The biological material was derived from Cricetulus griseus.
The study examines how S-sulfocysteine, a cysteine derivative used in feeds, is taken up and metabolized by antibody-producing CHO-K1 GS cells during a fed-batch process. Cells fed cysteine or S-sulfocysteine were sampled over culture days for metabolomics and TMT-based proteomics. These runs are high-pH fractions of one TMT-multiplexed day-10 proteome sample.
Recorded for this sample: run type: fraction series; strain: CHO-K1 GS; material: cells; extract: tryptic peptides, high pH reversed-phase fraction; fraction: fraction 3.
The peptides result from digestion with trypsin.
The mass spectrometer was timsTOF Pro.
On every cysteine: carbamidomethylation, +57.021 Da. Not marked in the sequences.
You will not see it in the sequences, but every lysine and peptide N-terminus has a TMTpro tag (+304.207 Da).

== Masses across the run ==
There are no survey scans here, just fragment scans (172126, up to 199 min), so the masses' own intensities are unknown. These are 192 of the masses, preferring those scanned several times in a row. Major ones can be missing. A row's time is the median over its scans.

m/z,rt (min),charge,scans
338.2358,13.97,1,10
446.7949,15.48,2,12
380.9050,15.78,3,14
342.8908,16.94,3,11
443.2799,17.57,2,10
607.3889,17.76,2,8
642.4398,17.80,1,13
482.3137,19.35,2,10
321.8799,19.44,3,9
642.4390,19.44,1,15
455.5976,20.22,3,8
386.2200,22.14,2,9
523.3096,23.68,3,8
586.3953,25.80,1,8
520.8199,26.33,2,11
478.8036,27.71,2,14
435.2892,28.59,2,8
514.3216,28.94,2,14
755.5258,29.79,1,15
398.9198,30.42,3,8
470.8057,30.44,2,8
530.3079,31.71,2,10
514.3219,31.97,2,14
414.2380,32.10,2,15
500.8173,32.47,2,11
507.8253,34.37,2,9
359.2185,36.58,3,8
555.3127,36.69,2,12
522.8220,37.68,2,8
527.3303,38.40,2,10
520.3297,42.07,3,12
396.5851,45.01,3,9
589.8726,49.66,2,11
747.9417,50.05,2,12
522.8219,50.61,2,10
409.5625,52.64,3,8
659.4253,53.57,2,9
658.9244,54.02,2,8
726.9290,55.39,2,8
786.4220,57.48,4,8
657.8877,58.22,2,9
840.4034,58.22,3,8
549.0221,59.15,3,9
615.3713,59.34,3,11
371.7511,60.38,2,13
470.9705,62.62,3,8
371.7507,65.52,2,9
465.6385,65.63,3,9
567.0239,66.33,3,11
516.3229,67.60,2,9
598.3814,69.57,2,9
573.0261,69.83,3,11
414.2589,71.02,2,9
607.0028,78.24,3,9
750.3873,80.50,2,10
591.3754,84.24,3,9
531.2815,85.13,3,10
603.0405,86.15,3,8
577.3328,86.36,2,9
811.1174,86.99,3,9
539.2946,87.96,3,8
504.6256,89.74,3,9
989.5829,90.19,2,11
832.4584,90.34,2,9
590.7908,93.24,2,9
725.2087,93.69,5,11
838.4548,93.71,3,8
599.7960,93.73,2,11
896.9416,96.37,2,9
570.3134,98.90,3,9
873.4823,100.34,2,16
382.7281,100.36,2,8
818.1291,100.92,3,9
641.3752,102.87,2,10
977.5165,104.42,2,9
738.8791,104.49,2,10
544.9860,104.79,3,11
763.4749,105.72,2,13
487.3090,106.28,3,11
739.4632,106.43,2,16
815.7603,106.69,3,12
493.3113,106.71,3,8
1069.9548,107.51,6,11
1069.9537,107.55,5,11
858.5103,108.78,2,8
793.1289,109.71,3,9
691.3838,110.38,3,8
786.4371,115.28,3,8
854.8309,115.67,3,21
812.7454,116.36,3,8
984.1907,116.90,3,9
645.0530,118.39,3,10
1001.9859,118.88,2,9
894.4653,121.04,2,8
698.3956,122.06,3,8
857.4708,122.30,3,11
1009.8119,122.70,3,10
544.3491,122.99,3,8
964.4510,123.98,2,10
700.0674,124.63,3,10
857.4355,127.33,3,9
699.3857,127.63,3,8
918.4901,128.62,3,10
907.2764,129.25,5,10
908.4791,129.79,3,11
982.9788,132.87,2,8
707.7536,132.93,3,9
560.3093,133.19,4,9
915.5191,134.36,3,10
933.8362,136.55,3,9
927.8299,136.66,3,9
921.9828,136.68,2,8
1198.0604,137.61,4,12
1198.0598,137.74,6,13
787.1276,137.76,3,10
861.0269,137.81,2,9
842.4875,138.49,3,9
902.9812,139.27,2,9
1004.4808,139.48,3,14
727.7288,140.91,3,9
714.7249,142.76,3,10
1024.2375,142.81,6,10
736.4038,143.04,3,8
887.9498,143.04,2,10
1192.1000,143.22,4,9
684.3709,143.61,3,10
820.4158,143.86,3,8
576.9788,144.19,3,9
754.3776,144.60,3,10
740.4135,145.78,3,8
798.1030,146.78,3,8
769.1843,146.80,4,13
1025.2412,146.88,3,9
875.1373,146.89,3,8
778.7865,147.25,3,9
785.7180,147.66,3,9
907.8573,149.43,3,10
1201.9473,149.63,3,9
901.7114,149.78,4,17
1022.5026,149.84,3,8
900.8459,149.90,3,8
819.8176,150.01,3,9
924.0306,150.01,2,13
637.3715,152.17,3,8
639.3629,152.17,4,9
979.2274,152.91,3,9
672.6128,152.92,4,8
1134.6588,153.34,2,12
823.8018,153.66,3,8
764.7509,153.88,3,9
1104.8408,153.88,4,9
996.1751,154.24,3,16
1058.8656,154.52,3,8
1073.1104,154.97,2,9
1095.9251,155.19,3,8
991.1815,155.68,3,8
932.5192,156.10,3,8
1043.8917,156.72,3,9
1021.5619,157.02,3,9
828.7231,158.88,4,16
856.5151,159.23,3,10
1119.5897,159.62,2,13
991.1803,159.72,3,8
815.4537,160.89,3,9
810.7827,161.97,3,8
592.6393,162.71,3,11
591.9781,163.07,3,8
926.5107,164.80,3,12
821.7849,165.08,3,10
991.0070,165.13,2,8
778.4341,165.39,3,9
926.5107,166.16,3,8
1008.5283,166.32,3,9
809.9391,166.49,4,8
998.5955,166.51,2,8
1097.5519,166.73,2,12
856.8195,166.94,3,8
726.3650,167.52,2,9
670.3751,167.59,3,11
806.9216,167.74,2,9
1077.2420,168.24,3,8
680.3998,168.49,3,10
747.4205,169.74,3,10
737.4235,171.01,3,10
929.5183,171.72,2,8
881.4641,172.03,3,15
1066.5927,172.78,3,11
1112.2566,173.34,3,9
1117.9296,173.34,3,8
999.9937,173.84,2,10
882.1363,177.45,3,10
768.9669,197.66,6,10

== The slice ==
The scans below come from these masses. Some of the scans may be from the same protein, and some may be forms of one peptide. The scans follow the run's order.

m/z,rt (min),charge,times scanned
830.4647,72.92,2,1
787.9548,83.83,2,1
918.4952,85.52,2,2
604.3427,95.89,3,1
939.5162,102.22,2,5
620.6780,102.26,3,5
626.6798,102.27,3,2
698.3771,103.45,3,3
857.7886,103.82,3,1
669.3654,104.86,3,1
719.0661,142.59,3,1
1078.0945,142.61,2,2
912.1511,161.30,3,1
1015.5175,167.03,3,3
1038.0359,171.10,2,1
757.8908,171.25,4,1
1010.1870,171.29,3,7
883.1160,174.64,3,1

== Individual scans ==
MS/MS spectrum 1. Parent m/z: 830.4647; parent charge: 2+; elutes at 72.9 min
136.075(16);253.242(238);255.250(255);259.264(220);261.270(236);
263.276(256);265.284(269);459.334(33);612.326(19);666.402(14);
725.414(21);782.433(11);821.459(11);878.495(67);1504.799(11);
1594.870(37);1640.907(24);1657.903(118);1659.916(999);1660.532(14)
Top candidate: SGYLGPDQSK
ID confidence: probable, 85%
From: S-formylglutathione hydrolase (A0A8C2MAB2)
Identified fragments: 1659.916: parent; 878.495: y5; 725.414: b4; 612.326: b3; 136.075: imm(Y); 666.402: y3; 821.459: parent-H2O^2; 782.433: b5

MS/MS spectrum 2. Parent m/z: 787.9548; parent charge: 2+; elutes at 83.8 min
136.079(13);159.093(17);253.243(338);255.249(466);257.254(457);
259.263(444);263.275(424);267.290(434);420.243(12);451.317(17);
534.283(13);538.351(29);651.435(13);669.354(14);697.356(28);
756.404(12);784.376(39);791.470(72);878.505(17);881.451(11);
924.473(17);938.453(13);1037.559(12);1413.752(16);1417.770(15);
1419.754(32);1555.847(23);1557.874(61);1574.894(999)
Top candidate: TEQNFISK
ID confidence: uncertain, 55%
From: S-formylglutathione hydrolase (A0A8C2MAB2), if the peptide is right
Identified fragments: 1574.894: parent; 538.351: y2; 451.317: y1; 924.473: b5; 651.435: y3; 1037.559: b6

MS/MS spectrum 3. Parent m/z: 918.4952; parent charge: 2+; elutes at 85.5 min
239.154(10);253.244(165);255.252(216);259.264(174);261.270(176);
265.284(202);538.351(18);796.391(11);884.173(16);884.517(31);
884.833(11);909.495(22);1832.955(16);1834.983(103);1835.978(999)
Top candidate: TCTEQNFISK
ID confidence: uncertain, 60%
From: S-formylglutathione hydrolase (A0A8C2MAB2), if the peptide is right
Identified fragments: 1835.978: parent; 909.495: parent-H2O^2; 538.351: y2; 796.391: b4

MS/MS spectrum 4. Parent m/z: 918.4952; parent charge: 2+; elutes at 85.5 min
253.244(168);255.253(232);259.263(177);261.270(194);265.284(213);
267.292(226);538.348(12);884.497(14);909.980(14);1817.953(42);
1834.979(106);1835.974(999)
Top candidate: TCTEQNFISK
ID confidence: uncertain, 60%
From: S-formylglutathione hydrolase (A0A8C2MAB2), if the peptide is right
Identified fragments: 1835.974: parent; 909.980: parent-NH3^2; 538.348: y2

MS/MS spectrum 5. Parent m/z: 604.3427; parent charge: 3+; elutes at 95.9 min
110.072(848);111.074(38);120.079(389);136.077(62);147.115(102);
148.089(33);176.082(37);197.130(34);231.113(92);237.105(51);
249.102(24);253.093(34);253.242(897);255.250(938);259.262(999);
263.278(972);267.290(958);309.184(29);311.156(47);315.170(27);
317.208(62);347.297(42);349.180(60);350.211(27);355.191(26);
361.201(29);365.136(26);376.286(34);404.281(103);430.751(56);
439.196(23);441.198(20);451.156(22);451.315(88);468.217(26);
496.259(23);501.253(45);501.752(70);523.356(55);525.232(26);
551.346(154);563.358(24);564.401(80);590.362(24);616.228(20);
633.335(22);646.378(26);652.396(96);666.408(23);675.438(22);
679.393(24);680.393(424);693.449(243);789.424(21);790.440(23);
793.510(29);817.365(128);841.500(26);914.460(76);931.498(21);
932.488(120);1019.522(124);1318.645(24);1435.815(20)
Top candidate: VFEHDSVELK
ID confidence: secure, 99%
From: S-formylglutathione hydrolase (A0A8C2MAB2)
Identified fragments: 110.072: imm(H); 680.393: b3; 120.079: imm(F); 693.449: y3; 551.346: b2; 1019.522: b6; 932.488: b5; 404.281: b1; 652.396: a3; 451.315: y1; 564.401: y2; 914.460: b5-H2O; 523.356: a2; 501.253: b6-H2O^2; 111.074: imm(H) isotope; 376.286: a1; 675.438: y3-H2O

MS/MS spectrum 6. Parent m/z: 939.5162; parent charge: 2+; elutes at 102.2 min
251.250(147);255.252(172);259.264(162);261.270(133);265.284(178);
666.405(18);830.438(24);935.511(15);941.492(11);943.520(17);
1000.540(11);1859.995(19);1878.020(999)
Relative to scan 1, the neutral mass is about 218.10 Da heavier. The peaks in common include that scan's y3. Shifted by that mass: that scan's b3 to 830.438 (b5 here), b4 to 943.520 (b6 here), b5 to 1000.540 (b7 here).
Top candidate: AFSGYLGPDQSK
ID confidence: probable, 90%
From: S-formylglutathione hydrolase (A0A8C2MAB2)
Identified fragments: 1878.020: parent; 830.438: b5; 666.405: y3; 943.520: b6; 935.511: y6; 1000.540: b7

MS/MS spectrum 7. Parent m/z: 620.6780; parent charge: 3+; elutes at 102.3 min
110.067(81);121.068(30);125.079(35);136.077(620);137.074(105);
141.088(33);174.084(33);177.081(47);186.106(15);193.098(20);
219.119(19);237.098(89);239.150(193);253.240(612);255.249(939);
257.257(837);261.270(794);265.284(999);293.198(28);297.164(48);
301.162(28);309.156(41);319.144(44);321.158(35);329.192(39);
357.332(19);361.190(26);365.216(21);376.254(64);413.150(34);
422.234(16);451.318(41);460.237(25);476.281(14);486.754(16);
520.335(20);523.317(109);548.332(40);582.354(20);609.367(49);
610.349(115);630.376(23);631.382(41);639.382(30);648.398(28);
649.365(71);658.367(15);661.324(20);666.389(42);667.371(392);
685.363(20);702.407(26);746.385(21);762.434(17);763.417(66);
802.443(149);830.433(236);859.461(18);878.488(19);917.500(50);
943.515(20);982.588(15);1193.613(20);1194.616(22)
Compared with scan 6, the neutral mass is about 18.01 Da lighter. Shared peaks include scan 6's b5 and b6. Moved by the same mass: scan 6's y3 to 648.398, y6 to 917.500.
Top candidate: AFSGYLGPDQS(-18.01)K
ID confidence: probable, 85%
From: S-formylglutathione hydrolase (A0A8C2MAB2)
Identified fragments: 136.077: imm(Y); 667.371: b4; 830.433: b5; 802.443: a5; 610.349: b3; 523.317: b2; 649.365: b4-H2O; 763.417: y4; 376.254: b1; 917.500: y6; 451.318: y1; 648.398: y3; 1194.616: b9-H2O; 582.354: a3; 520.335: y2; 943.515: b6

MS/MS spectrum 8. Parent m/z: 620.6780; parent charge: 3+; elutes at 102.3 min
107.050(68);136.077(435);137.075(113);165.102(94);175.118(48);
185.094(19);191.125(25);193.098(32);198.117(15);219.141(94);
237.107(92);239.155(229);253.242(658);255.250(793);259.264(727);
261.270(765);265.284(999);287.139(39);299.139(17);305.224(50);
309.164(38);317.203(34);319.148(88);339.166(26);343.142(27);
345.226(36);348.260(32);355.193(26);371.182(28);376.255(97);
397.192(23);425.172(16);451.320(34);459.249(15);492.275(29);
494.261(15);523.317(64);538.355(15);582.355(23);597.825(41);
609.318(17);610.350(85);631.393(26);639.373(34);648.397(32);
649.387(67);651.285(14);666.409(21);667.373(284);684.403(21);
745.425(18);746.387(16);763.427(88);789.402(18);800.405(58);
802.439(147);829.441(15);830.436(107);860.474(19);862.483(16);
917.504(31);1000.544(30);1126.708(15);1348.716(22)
Same precursor as scan 7 and at about the same time. A modification may sit on another residue here, which would move the fragments between the two sites. Shared peaks include scan 7's b1, b2, b3, b4, b5, y1, y4 and y6.
Top candidate: AFSGYLGPD(-18.01)QSK
ID confidence: probable, 90%
From: S-formylglutathione hydrolase (A0A8C2MAB2)
Identified fragments: 136.077: imm(Y); 667.373: b4; 802.439: a5; 830.436: b5; 376.255: b1; 763.427: y4; 610.350: b3; 649.387: y3-NH3; 523.317: b2; 451.320: y1; 348.260: a1; 648.397: y3-H2O; 917.504: y6; 1000.544: b7; 582.355: a3; 666.409: y3; 860.474: y5; 745.425: y4-H2O; 746.387: y4-NH3; 459.249: y6^2; 538.355: y2

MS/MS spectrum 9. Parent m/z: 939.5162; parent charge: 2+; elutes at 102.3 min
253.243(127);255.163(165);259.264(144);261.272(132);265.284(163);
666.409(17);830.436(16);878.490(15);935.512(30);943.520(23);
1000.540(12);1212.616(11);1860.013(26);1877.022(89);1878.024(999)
Same precursor as scan 6 and at about the same time. Shared peaks include that scan's b5, b6, b7, y3 and y6.
Top candidate: AFSGYLGPDQSK
ID confidence: probable, 90%
From: S-formylglutathione hydrolase (A0A8C2MAB2)
Identified fragments: 1878.024: parent; 935.512: y6; 943.520: b6; 666.409: y3; 830.436: b5; 878.490: y5; 1000.540: b7; 1212.616: b9

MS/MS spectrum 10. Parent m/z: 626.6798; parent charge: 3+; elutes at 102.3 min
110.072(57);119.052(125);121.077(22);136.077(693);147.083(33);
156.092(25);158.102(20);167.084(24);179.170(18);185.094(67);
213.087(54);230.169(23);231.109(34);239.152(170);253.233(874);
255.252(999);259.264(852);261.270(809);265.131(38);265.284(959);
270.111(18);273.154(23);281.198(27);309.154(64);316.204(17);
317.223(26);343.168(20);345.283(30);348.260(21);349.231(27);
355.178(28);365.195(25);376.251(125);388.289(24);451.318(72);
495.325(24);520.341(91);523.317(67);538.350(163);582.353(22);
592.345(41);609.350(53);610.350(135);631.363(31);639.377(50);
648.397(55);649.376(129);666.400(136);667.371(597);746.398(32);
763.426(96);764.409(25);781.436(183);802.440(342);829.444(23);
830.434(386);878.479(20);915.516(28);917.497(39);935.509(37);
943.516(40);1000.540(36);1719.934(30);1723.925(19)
Same neutral mass as scan 6, at another charge and at about the same time. Shared peaks include scan 6's b5, b6, b7 and y6.
Top candidate: AFSGYLGPDQSK
ID confidence: secure, 99%
From: S-formylglutathione hydrolase (A0A8C2MAB2)
Identified fragments: 136.077: imm(Y); 667.371: b4; 830.434: b5; 802.440: a5; 781.436: y4; 538.350: y2; 610.350: b3; 649.376: y3-NH3; 376.251: b1; 763.426: y4-H2O; 520.341: y2-H2O; 451.318: y1; 523.317: b2; 648.397: y3-H2O; 639.377: a4; 592.345: b3-H2O; 943.516: b6; 917.497: y6-H2O; 935.509: y6; 1000.540: b7; 764.409: y4-NH3; 495.325: a2; 582.353: a3; 878.479: y5

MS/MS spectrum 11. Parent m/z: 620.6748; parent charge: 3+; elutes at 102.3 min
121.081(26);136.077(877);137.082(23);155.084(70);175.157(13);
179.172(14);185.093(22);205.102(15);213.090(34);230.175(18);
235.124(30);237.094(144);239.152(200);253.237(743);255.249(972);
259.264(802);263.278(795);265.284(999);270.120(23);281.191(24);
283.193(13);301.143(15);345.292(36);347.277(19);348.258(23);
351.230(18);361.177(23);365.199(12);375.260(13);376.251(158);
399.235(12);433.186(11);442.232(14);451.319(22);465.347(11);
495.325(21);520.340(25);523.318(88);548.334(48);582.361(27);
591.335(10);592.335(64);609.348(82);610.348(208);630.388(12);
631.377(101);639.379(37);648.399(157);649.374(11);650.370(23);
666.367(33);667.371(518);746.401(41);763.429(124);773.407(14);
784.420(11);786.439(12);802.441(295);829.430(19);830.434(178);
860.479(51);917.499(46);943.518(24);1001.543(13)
Same precursor as scan 7 and at about the same time. Shared peaks include scan 7's b4, b5, b6, y1, y2, y3, y4 and y6.
Top candidate: AFSGYLGPDQS(-18.01)K
ID confidence: probable, 90%
From: S-formylglutathione hydrolase (A0A8C2MAB2)
Identified fragments: 136.077: imm(Y); 667.371: b4; 802.441: a5; 610.348: b3; 830.434: b5; 376.251: b1; 648.399: y3; 763.429: y4; 631.377: y3-NH3; 523.318: b2; 592.335: b3-H2O; 860.479: y5; 917.499: y6; 746.401: y4-NH3; 639.379: a4; 582.361: a3; 520.340: y2; 943.518: b6; 348.258: a1; 137.082: imm(Y) isotope; 451.319: y1; 495.325: a2; 630.388: y3-H2O

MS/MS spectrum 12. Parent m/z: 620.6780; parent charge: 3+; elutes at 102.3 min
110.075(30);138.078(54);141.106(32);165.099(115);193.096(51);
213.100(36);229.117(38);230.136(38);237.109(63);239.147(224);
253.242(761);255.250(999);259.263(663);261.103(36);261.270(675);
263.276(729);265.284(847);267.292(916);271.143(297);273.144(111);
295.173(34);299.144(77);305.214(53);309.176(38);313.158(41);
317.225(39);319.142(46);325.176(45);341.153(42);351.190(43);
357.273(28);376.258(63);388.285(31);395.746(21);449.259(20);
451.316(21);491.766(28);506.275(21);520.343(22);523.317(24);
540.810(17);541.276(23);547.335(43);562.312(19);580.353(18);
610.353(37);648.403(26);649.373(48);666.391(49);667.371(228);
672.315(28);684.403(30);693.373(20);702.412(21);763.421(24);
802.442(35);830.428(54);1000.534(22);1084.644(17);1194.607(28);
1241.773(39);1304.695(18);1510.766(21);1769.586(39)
Top candidate: AFSGYLGPD(-18.01)QSK
ID confidence: outside chance, 35%
From: S-formylglutathione hydrolase (A0A8C2MAB2), if the peptide is right
Identified fragments: 667.371: b4; 830.428: b5; 305.214: whole tag; 649.373: y3-NH3; 610.353: b3; 802.442: a5; 1194.607: b9; 648.403: y3-H2O; 523.317: b2; 763.421: y4; 520.343: y2-H2O; 1000.534: b7; 451.316: y1

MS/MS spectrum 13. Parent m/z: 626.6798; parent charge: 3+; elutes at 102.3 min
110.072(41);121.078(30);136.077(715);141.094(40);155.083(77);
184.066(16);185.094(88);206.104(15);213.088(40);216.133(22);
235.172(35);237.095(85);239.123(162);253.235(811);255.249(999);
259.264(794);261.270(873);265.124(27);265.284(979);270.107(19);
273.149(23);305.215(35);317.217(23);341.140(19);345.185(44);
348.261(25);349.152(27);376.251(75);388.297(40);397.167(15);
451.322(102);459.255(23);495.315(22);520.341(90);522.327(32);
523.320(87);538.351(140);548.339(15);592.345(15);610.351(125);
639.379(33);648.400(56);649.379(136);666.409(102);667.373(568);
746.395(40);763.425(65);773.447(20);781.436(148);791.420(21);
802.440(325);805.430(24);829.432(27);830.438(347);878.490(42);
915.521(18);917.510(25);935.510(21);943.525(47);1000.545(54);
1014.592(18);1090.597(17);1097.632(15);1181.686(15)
Same precursor as scan 10 and at about the same time. Recurring here: scan 10's b5, b6, b7, y1, y2, y4, y5 and y6.
Top candidate: AFSGYLGPDQSK
ID confidence: secure, 99%
From: S-formylglutathione hydrolase (A0A8C2MAB2)
Identified fragments: 136.077: imm(Y); 667.373: b4; 830.438: b5; 802.440: a5; 781.436: y4; 538.351: y2; 649.379: y3-NH3; 610.351: b3; 451.322: y1; 666.409: y3; 520.341: y2-H2O; 523.320: b2; 376.251: b1; 763.425: y4-H2O; 648.400: y3-H2O; 1000.545: b7; 943.525: b6; 878.490: y5; 305.215: whole tag; 639.379: a4; 459.255: y6-H2O^2; 935.510: y6; 270.107: int GPD; 915.521: a6; 592.345: b3-H2O

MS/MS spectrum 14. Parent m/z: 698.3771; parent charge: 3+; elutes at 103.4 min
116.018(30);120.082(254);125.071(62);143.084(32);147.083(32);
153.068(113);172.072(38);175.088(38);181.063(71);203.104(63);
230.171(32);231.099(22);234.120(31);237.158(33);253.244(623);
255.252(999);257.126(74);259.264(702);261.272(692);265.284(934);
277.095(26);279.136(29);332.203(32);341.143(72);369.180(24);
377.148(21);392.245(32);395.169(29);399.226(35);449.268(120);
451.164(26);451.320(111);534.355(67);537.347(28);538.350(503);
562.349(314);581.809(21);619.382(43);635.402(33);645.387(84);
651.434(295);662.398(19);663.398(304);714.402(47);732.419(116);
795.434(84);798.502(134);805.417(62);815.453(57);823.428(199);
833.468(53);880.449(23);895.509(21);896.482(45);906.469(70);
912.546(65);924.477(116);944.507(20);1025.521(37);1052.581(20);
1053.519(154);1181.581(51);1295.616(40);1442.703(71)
Top candidate: SGLTCTEQNFISK
ID confidence: secure, 99%
From: S-formylglutathione hydrolase (A0A8C2MAB2)
Identified fragments: 538.350: y2; 562.349: b3; 663.398: b4; 651.434: y3; 120.082: imm(F); 823.428: b5; 1053.519: b7; 798.502: y4; 449.268: b2; 924.477: b6; 451.320: y1; 645.387: b4-H2O; 795.434: a5; 906.469: b6-H2O; 534.355: a3; 912.546: y5; 805.417: b5-H2O; 1181.581: b8; 896.482: a6; 1295.616: b9; 1025.521: a7; 635.402: a4; 392.245: b1

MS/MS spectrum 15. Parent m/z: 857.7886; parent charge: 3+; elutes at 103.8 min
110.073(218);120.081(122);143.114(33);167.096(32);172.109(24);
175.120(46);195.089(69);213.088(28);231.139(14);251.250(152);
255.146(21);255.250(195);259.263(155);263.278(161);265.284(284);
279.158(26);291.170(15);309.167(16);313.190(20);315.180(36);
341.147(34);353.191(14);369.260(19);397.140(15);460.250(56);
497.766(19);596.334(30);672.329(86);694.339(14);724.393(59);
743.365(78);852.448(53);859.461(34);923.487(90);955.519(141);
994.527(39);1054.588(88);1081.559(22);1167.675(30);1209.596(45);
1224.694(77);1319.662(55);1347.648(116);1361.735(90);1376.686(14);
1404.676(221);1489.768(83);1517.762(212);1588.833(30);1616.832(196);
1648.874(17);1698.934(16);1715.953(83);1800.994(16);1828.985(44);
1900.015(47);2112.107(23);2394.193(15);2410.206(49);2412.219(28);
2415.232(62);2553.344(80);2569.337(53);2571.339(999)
Top candidate: SGFQQAASEHGLVVIAPDTSPR
ID confidence: secure, 99%
From: S-formylglutathione hydrolase (A0A8C2MAB2)
Identified fragments: 2571.339: parent; 1404.676: b11; 110.073: imm(H); 1517.762: b12; 1616.832: b13; 955.519: y9; 120.081: imm(F); 1347.648: b10; 923.487: b6; 1361.735: y13; 1054.588: y10; 672.329: y6; 1489.768: a12; 743.365: y7; 1224.694: y12; 195.089: int HG; 724.393: b4; 460.250: y4; 1319.662: a10; 852.448: b5; 1900.015: b16; 175.120: y1; 1828.985: b15; 994.527: b7; 1588.833: a13; 1167.675: y11; 596.334: b3; 213.088: int PD; 2112.107: b18; 1081.559: b8; 255.146: y2-NH3; 1648.874: y16; 1800.994: a15; 694.339: b11-NH3^2; 1376.686: a11

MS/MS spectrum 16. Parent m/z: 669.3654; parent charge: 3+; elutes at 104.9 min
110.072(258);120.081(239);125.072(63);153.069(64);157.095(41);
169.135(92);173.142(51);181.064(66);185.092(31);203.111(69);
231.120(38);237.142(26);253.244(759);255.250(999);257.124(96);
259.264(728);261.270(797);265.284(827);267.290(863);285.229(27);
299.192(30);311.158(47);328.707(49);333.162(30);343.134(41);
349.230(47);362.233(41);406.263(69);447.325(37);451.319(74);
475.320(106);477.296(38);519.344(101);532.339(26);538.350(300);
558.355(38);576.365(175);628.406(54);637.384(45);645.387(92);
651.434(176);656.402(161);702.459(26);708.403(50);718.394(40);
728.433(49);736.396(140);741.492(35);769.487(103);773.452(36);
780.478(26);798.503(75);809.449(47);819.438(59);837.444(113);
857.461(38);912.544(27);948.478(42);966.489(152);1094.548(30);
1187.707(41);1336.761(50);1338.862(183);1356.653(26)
Relative to scan 14, this peptide measures about 87.04 Da lighter. Recurring here: scan 14's y1, y2, y3, y4 and y5. Shifted by that mass: that scan's b2 to 362.233 (b1 here), b3 to 475.320 (b2 here), b4 to 576.365 (b3 here), b5 to 736.396 (b4 here), b6 to 837.444 (b5 here).
Top candidate: GLTCTEQNFISK
ID confidence: secure, 99%
From: S-formylglutathione hydrolase (A0A8C2MAB2)
Identified fragments: 538.350: y2; 120.081: imm(F); 651.434: y3; 576.365: b3; 966.489: b6; 736.396: b4; 837.444: b5; 475.320: b2; 798.503: y4; 451.319: y1; 819.438: b5-H2O; 708.403: a4; 809.449: a5; 948.478: b6-H2O; 362.233: b1; 558.355: b3-H2O; 447.325: a2; 1094.548: b7; 912.544: y5

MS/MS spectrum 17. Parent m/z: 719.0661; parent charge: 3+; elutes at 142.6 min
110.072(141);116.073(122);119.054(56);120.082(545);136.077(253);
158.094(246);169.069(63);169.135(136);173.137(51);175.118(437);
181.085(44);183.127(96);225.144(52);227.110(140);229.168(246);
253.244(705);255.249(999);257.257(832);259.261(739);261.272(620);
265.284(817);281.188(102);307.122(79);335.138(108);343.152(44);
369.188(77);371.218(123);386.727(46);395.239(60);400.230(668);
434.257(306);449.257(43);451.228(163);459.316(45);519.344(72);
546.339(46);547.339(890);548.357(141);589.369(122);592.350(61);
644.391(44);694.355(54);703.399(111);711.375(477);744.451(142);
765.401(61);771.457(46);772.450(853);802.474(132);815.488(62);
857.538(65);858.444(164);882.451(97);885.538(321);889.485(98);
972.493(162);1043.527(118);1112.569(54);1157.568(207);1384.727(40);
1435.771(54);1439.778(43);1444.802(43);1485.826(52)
Top candidate: ELPQLINANFPVDPQR
ID confidence: secure, 99%
From: S-formylglutathione hydrolase (A0A8C2MAB2)
Identified fragments: 547.339: b2; 772.450: b4; 400.230: y3; 120.082: imm(F); 711.375: y6; 175.118: y1; 885.538: b5; 434.257: b1; 158.094: y1-NH3; 1157.568: y10; 858.444: y7; 972.493: y8; 744.451: a4; 1043.527: y9; 519.344: a2; 857.538: a5; 694.355: y6-NH3; 644.391: b3; 1444.802: b10

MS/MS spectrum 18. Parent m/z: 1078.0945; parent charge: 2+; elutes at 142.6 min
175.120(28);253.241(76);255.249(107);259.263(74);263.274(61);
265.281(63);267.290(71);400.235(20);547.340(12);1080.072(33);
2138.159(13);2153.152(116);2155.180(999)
The same neutral mass as scan 17, in a different charge state and at about the same time. Recurring here: scan 17's b2, y1 and y3.
Top candidate: ELPQLINANFPVDPQR
ID confidence: uncertain, 60%
From: S-formylglutathione hydrolase (A0A8C2MAB2), if the peptide is right
Identified fragments: 2155.180: parent; 175.120: y1; 400.235: y3; 547.340: b2

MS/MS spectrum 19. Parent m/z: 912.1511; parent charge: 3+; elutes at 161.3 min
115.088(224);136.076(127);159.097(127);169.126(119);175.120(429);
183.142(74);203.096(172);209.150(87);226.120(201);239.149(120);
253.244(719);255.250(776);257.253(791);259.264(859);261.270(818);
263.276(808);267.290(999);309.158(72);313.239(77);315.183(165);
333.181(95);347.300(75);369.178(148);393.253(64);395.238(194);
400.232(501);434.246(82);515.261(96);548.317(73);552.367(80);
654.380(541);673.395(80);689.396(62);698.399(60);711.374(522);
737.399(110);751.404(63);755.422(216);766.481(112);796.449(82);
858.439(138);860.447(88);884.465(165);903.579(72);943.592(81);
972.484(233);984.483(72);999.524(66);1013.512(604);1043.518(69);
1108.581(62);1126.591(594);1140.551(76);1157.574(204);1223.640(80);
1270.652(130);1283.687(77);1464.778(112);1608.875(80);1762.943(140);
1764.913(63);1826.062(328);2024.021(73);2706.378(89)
Relative to scan 17, this peptide measures about 579.26 Da heavier. The peaks in common include that scan's y1, y3, y6, y7, y8, y9 and y10. Moved by the same mass: scan 17's b1 to 1013.512 (b6 here), b2 to 1126.591 (b7 here), b3 to 1223.640 (b8 here), b5 to 1464.778 (b10 here).
Top candidate: SYVTEELPQLINANFPVDPQR
ID confidence: secure, 99%
From: S-formylglutathione hydrolase (A0A8C2MAB2)
Identified fragments: 1013.512: b6; 1126.591: b7; 654.380: b3; 711.374: y6; 400.232: y3; 175.120: y1; 972.484: y8; 755.422: b4; 1157.574: y10; 884.465: b5; 1762.943: b13; 858.439: y7; 1270.652: y11; 136.076: imm(Y); 1464.778: b10; 515.261: y4; 1223.640: b8; 1608.875: y14; 1140.551: y10-NH3; 1043.518: y9; 1108.581: b7-H2O

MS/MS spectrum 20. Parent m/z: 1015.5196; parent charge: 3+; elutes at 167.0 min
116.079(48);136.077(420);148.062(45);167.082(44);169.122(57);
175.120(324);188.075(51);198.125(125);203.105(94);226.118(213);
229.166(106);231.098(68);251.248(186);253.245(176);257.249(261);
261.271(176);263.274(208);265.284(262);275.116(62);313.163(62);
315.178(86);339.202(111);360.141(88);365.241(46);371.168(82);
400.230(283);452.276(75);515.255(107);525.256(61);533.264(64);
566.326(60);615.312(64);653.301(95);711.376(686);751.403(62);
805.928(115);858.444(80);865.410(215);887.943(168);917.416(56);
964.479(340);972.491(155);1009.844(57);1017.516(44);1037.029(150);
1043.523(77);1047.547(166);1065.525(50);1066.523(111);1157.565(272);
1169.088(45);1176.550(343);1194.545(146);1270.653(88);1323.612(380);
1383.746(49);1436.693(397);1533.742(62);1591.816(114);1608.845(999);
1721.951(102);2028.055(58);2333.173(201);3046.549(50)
Relative to scan 19, this peptide measures about 310.11 Da heavier. Recurring here: scan 19's y4, y6, y7, y8, y9, y10, y11 and y14. Shifted by that mass: scan 19's b3 to 964.479 (b5 here), b4 to 1065.525 (b6 here), b6 to 1323.612 (b8 here), b7 to 1436.693 (b9 here), b8 to 1533.742 (b10 here).
Top candidate: M(+15.99)YSYVTEELPQLINANFPVDPQR
ID confidence: secure, 99%
From: S-formylglutathione hydrolase (A0A8C2MAB2)
Identified fragments: 1608.845: y14; 711.376: y6; 136.077: imm(Y); 1436.693: b9; 1323.612: b8; 1176.550: b7-H2O; 964.479: b5; 175.120: y1; 400.230: y3; 1157.565: y10; 865.410: b4; 226.118: int PQ; 972.491: y8; 198.125: int PQ-CO; 1591.816: y14-NH3; 339.202: int LPQ; 515.255: y4; 1721.951: y15; 360.141: int TEE; 1270.653: y11; 858.444: y7; 1043.523: y9; 231.098: int TE; 615.312: b2; 1533.742: b10; 566.326: int PQLIN; 1009.844: parent-NH3^3; 1065.525: b6; 1383.746: y12

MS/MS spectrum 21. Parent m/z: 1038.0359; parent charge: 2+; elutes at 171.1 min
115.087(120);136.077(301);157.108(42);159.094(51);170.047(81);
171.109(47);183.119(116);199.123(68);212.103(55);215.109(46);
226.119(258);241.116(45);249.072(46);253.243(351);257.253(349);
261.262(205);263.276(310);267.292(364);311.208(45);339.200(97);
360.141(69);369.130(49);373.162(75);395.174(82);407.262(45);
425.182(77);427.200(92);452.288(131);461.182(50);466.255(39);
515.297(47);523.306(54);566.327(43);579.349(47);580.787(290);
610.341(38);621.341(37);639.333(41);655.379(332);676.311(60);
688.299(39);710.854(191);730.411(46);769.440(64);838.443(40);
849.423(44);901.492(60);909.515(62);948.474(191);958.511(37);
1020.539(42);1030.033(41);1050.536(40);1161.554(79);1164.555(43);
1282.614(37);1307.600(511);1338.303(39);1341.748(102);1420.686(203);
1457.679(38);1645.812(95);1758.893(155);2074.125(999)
Top candidate: MYSYVTEELPQLINA
ID confidence: favoured, 75%
From: S-formylglutathione hydrolase (A0A8C2MAB2), if the peptide is right
Identified fragments: 1307.600: b8; 655.379: y6; 136.077: imm(Y); 1420.686: b9; 948.474: b5; 1758.893: b12; 452.288: int LPQL; 339.200: int LPQ; 1645.812: b11; 360.141: int TEE; 849.423: b4; 566.327: int PQLIN

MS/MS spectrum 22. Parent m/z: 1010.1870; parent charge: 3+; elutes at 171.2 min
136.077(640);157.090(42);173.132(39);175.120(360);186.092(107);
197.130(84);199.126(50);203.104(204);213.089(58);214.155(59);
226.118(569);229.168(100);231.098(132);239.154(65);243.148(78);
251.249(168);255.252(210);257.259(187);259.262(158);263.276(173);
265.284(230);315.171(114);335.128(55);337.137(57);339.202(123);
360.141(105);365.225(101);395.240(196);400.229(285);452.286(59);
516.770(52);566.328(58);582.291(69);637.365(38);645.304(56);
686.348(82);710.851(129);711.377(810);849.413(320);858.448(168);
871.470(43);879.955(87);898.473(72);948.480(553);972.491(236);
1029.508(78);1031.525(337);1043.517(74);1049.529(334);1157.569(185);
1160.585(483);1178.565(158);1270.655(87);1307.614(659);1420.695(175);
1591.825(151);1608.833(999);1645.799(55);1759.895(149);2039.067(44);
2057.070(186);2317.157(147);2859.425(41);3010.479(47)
Against scan 20, the neutral mass is about 16.00 Da lighter. The peaks in common include that scan's y3, y6, y7, y8, y9, y10, y11 and y14. Moved by the same mass: scan 20's b4 to 849.413, b5 to 948.480, b6 to 1049.529, b8 to 1307.614, b9 to 1420.695.
Top candidate: MYSYVTEELPQLINANFPVDPQR
ID confidence: secure, 99%
From: S-formylglutathione hydrolase (A0A8C2MAB2)
Identified fragments: 1608.833: y14; 711.377: y6; 1307.614: b8; 136.077: imm(Y); 226.118: int PQ; 948.480: b5; 175.120: y1; 1031.525: b6-H2O; 1049.529: b6; 849.413: b4; 400.229: y3; 972.491: y8; 203.104: int TE-CO; 2057.070: b15; 1157.569: y10; 1420.695: b9; 858.448: y7; 1178.565: b7; 1591.825: y14-NH3; 231.098: int TE; 339.202: int LPQ; 360.141: int TEE; 1270.655: y11; 197.130: int PV; 686.348: b3; 1043.517: y9; 452.286: int LPQL; 566.328: int PQLIN; 1645.799: b11; 2039.067: b15-H2O; 637.365: int PQLINA

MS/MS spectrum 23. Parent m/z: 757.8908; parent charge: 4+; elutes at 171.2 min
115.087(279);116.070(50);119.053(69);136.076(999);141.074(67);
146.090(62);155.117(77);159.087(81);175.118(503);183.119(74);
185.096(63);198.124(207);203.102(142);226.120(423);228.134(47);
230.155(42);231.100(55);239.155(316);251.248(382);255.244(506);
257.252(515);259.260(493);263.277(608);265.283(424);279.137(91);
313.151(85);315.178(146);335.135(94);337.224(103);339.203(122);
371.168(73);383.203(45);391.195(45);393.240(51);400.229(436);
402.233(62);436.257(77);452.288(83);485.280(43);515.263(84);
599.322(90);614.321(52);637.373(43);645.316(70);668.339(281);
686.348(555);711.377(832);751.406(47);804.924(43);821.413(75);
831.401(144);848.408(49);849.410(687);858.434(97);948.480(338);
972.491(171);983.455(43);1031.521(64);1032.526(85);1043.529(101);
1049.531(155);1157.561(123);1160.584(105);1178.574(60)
Same neutral mass as scan 22, in a different charge state and at about the same time. The peaks in common include that scan's b7, y1, y3, y6, y7, y8, y9 and y10.
Top candidate: MYSYVTEELPQLINANFPVDPQR
ID confidence: secure, 99%
From: S-formylglutathione hydrolase (A0A8C2MAB2)
Identified fragments: 136.076: imm(Y); 711.377: y6; 849.410: b4; 686.348: b3; 175.118: y1; 400.229: y3; 226.120: int PQ; 948.480: b5; 668.339: b3-H2O; 198.124: int PQ-CO; 972.491: y8; 1049.531: b6; 831.401: b4-H2O; 1157.561: y10; 339.203: int LPQ; 1160.584: b7-H2O; 1043.529: y9; 858.434: y7; 599.322: b2; 1032.526: y18-NH3^2; 515.263: y4; 452.288: int LPQL; 436.257: b1; 821.413: a4; 1031.521: b6-H2O; 1178.574: b7; 614.321: y5; 228.134: int IN; 383.203: y3-NH3; 804.924: y14^2

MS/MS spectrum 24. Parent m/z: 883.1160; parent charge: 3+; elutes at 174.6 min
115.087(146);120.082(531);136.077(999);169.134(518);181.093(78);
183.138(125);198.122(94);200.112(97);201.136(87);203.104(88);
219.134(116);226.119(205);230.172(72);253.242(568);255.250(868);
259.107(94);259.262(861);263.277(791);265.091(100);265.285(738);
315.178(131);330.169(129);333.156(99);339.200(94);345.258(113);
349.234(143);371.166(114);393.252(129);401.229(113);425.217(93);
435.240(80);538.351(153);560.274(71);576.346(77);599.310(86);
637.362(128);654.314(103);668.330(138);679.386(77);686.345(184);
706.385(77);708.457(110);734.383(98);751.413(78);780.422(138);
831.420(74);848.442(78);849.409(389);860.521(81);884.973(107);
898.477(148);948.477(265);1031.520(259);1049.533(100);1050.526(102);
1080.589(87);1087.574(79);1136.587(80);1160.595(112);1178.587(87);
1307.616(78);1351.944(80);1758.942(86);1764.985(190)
Against scan 23, this peptide measures about 381.21 Da lighter. Recurring here: scan 23's b2, b3, b4, b5, b6 and b7. Moved by the same mass: that scan's y6 to 330.169 (y3 here).
Top candidate: MYSYVTEELPQLINANFPVD
ID confidence: probable, 90%
From: S-formylglutathione hydrolase (A0A8C2MAB2)
Identified fragments: 136.077: imm(Y); 120.082: imm(F); 849.409: b4; 948.477: b5; 1031.520: b6-H2O; 686.345: b3; 668.330: b3-H2O; 330.169: y3; 637.362: int PQLINA; 1049.533: b6; 333.156: int ANF; 339.200: int LPQ; 1178.587: b7; 599.310: b2; 1307.616: b8

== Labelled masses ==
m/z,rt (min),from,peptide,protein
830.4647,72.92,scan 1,SGYLGPDQSK,S-formylglutathione hydrolase (A0A8C2MAB2)
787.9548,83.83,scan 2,TEQNFISK (uncertain),"S-formylglutathione hydrolase (A0A8C2MAB2), if the peptide is right"
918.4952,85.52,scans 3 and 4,TCTEQNFISK (uncertain),"S-formylglutathione hydrolase (A0A8C2MAB2), if the peptide is right"
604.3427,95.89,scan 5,VFEHDSVELK,S-formylglutathione hydrolase (A0A8C2MAB2)
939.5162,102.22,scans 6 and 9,AFSGYLGPDQSK,S-formylglutathione hydrolase (A0A8C2MAB2)
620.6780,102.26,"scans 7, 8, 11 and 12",AFSGYLGPD(-18.01)QSK,S-formylglutathione hydrolase (A0A8C2MAB2)
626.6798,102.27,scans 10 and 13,AFSGYLGPDQSK,S-formylglutathione hydrolase (A0A8C2MAB2)
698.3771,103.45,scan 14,SGLTCTEQNFISK,S-formylglutathione hydrolase (A0A8C2MAB2)
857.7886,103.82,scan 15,SGFQQAASEHGLVVIAPDTSPR,S-formylglutathione hydrolase (A0A8C2MAB2)
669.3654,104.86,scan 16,GLTCTEQNFISK,S-formylglutathione hydrolase (A0A8C2MAB2)
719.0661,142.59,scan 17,ELPQLINANFPVDPQR,S-formylglutathione hydrolase (A0A8C2MAB2)
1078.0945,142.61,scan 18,ELPQLINANFPVDPQR (uncertain),"S-formylglutathione hydrolase (A0A8C2MAB2), if the peptide is right"
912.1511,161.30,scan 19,SYVTEELPQLINANFPVDPQR,S-formylglutathione hydrolase (A0A8C2MAB2)
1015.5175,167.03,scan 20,M(+15.99)YSYVTEELPQLINANFPVDPQR,S-formylglutathione hydrolase (A0A8C2MAB2)
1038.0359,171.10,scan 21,MYSYVTEELPQLINA (uncertain),"S-formylglutathione hydrolase (A0A8C2MAB2), if the peptide is right"
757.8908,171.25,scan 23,MYSYVTEELPQLINANFPVDPQR,S-formylglutathione hydrolase (A0A8C2MAB2)
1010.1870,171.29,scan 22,MYSYVTEELPQLINANFPVDPQR,S-formylglutathione hydrolase (A0A8C2MAB2)
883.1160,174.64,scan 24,MYSYVTEELPQLINANFPVD,S-formylglutathione hydrolase (A0A8C2MAB2)

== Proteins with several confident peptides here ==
- Scans 1, 5, 6, 7, 8, 9, 10, 11, 13, 14, 15, 16, 17, 19, 20, 22, 23 and 24: 10 peptides of S-formylglutathione hydrolase (A0A8C2MAB2). These scans cover residues 28-37, 62-96, 130-152 and 197-208 of its 292 residues. Scans 2, 3, 4, 12, 18 and 21 may belong here too.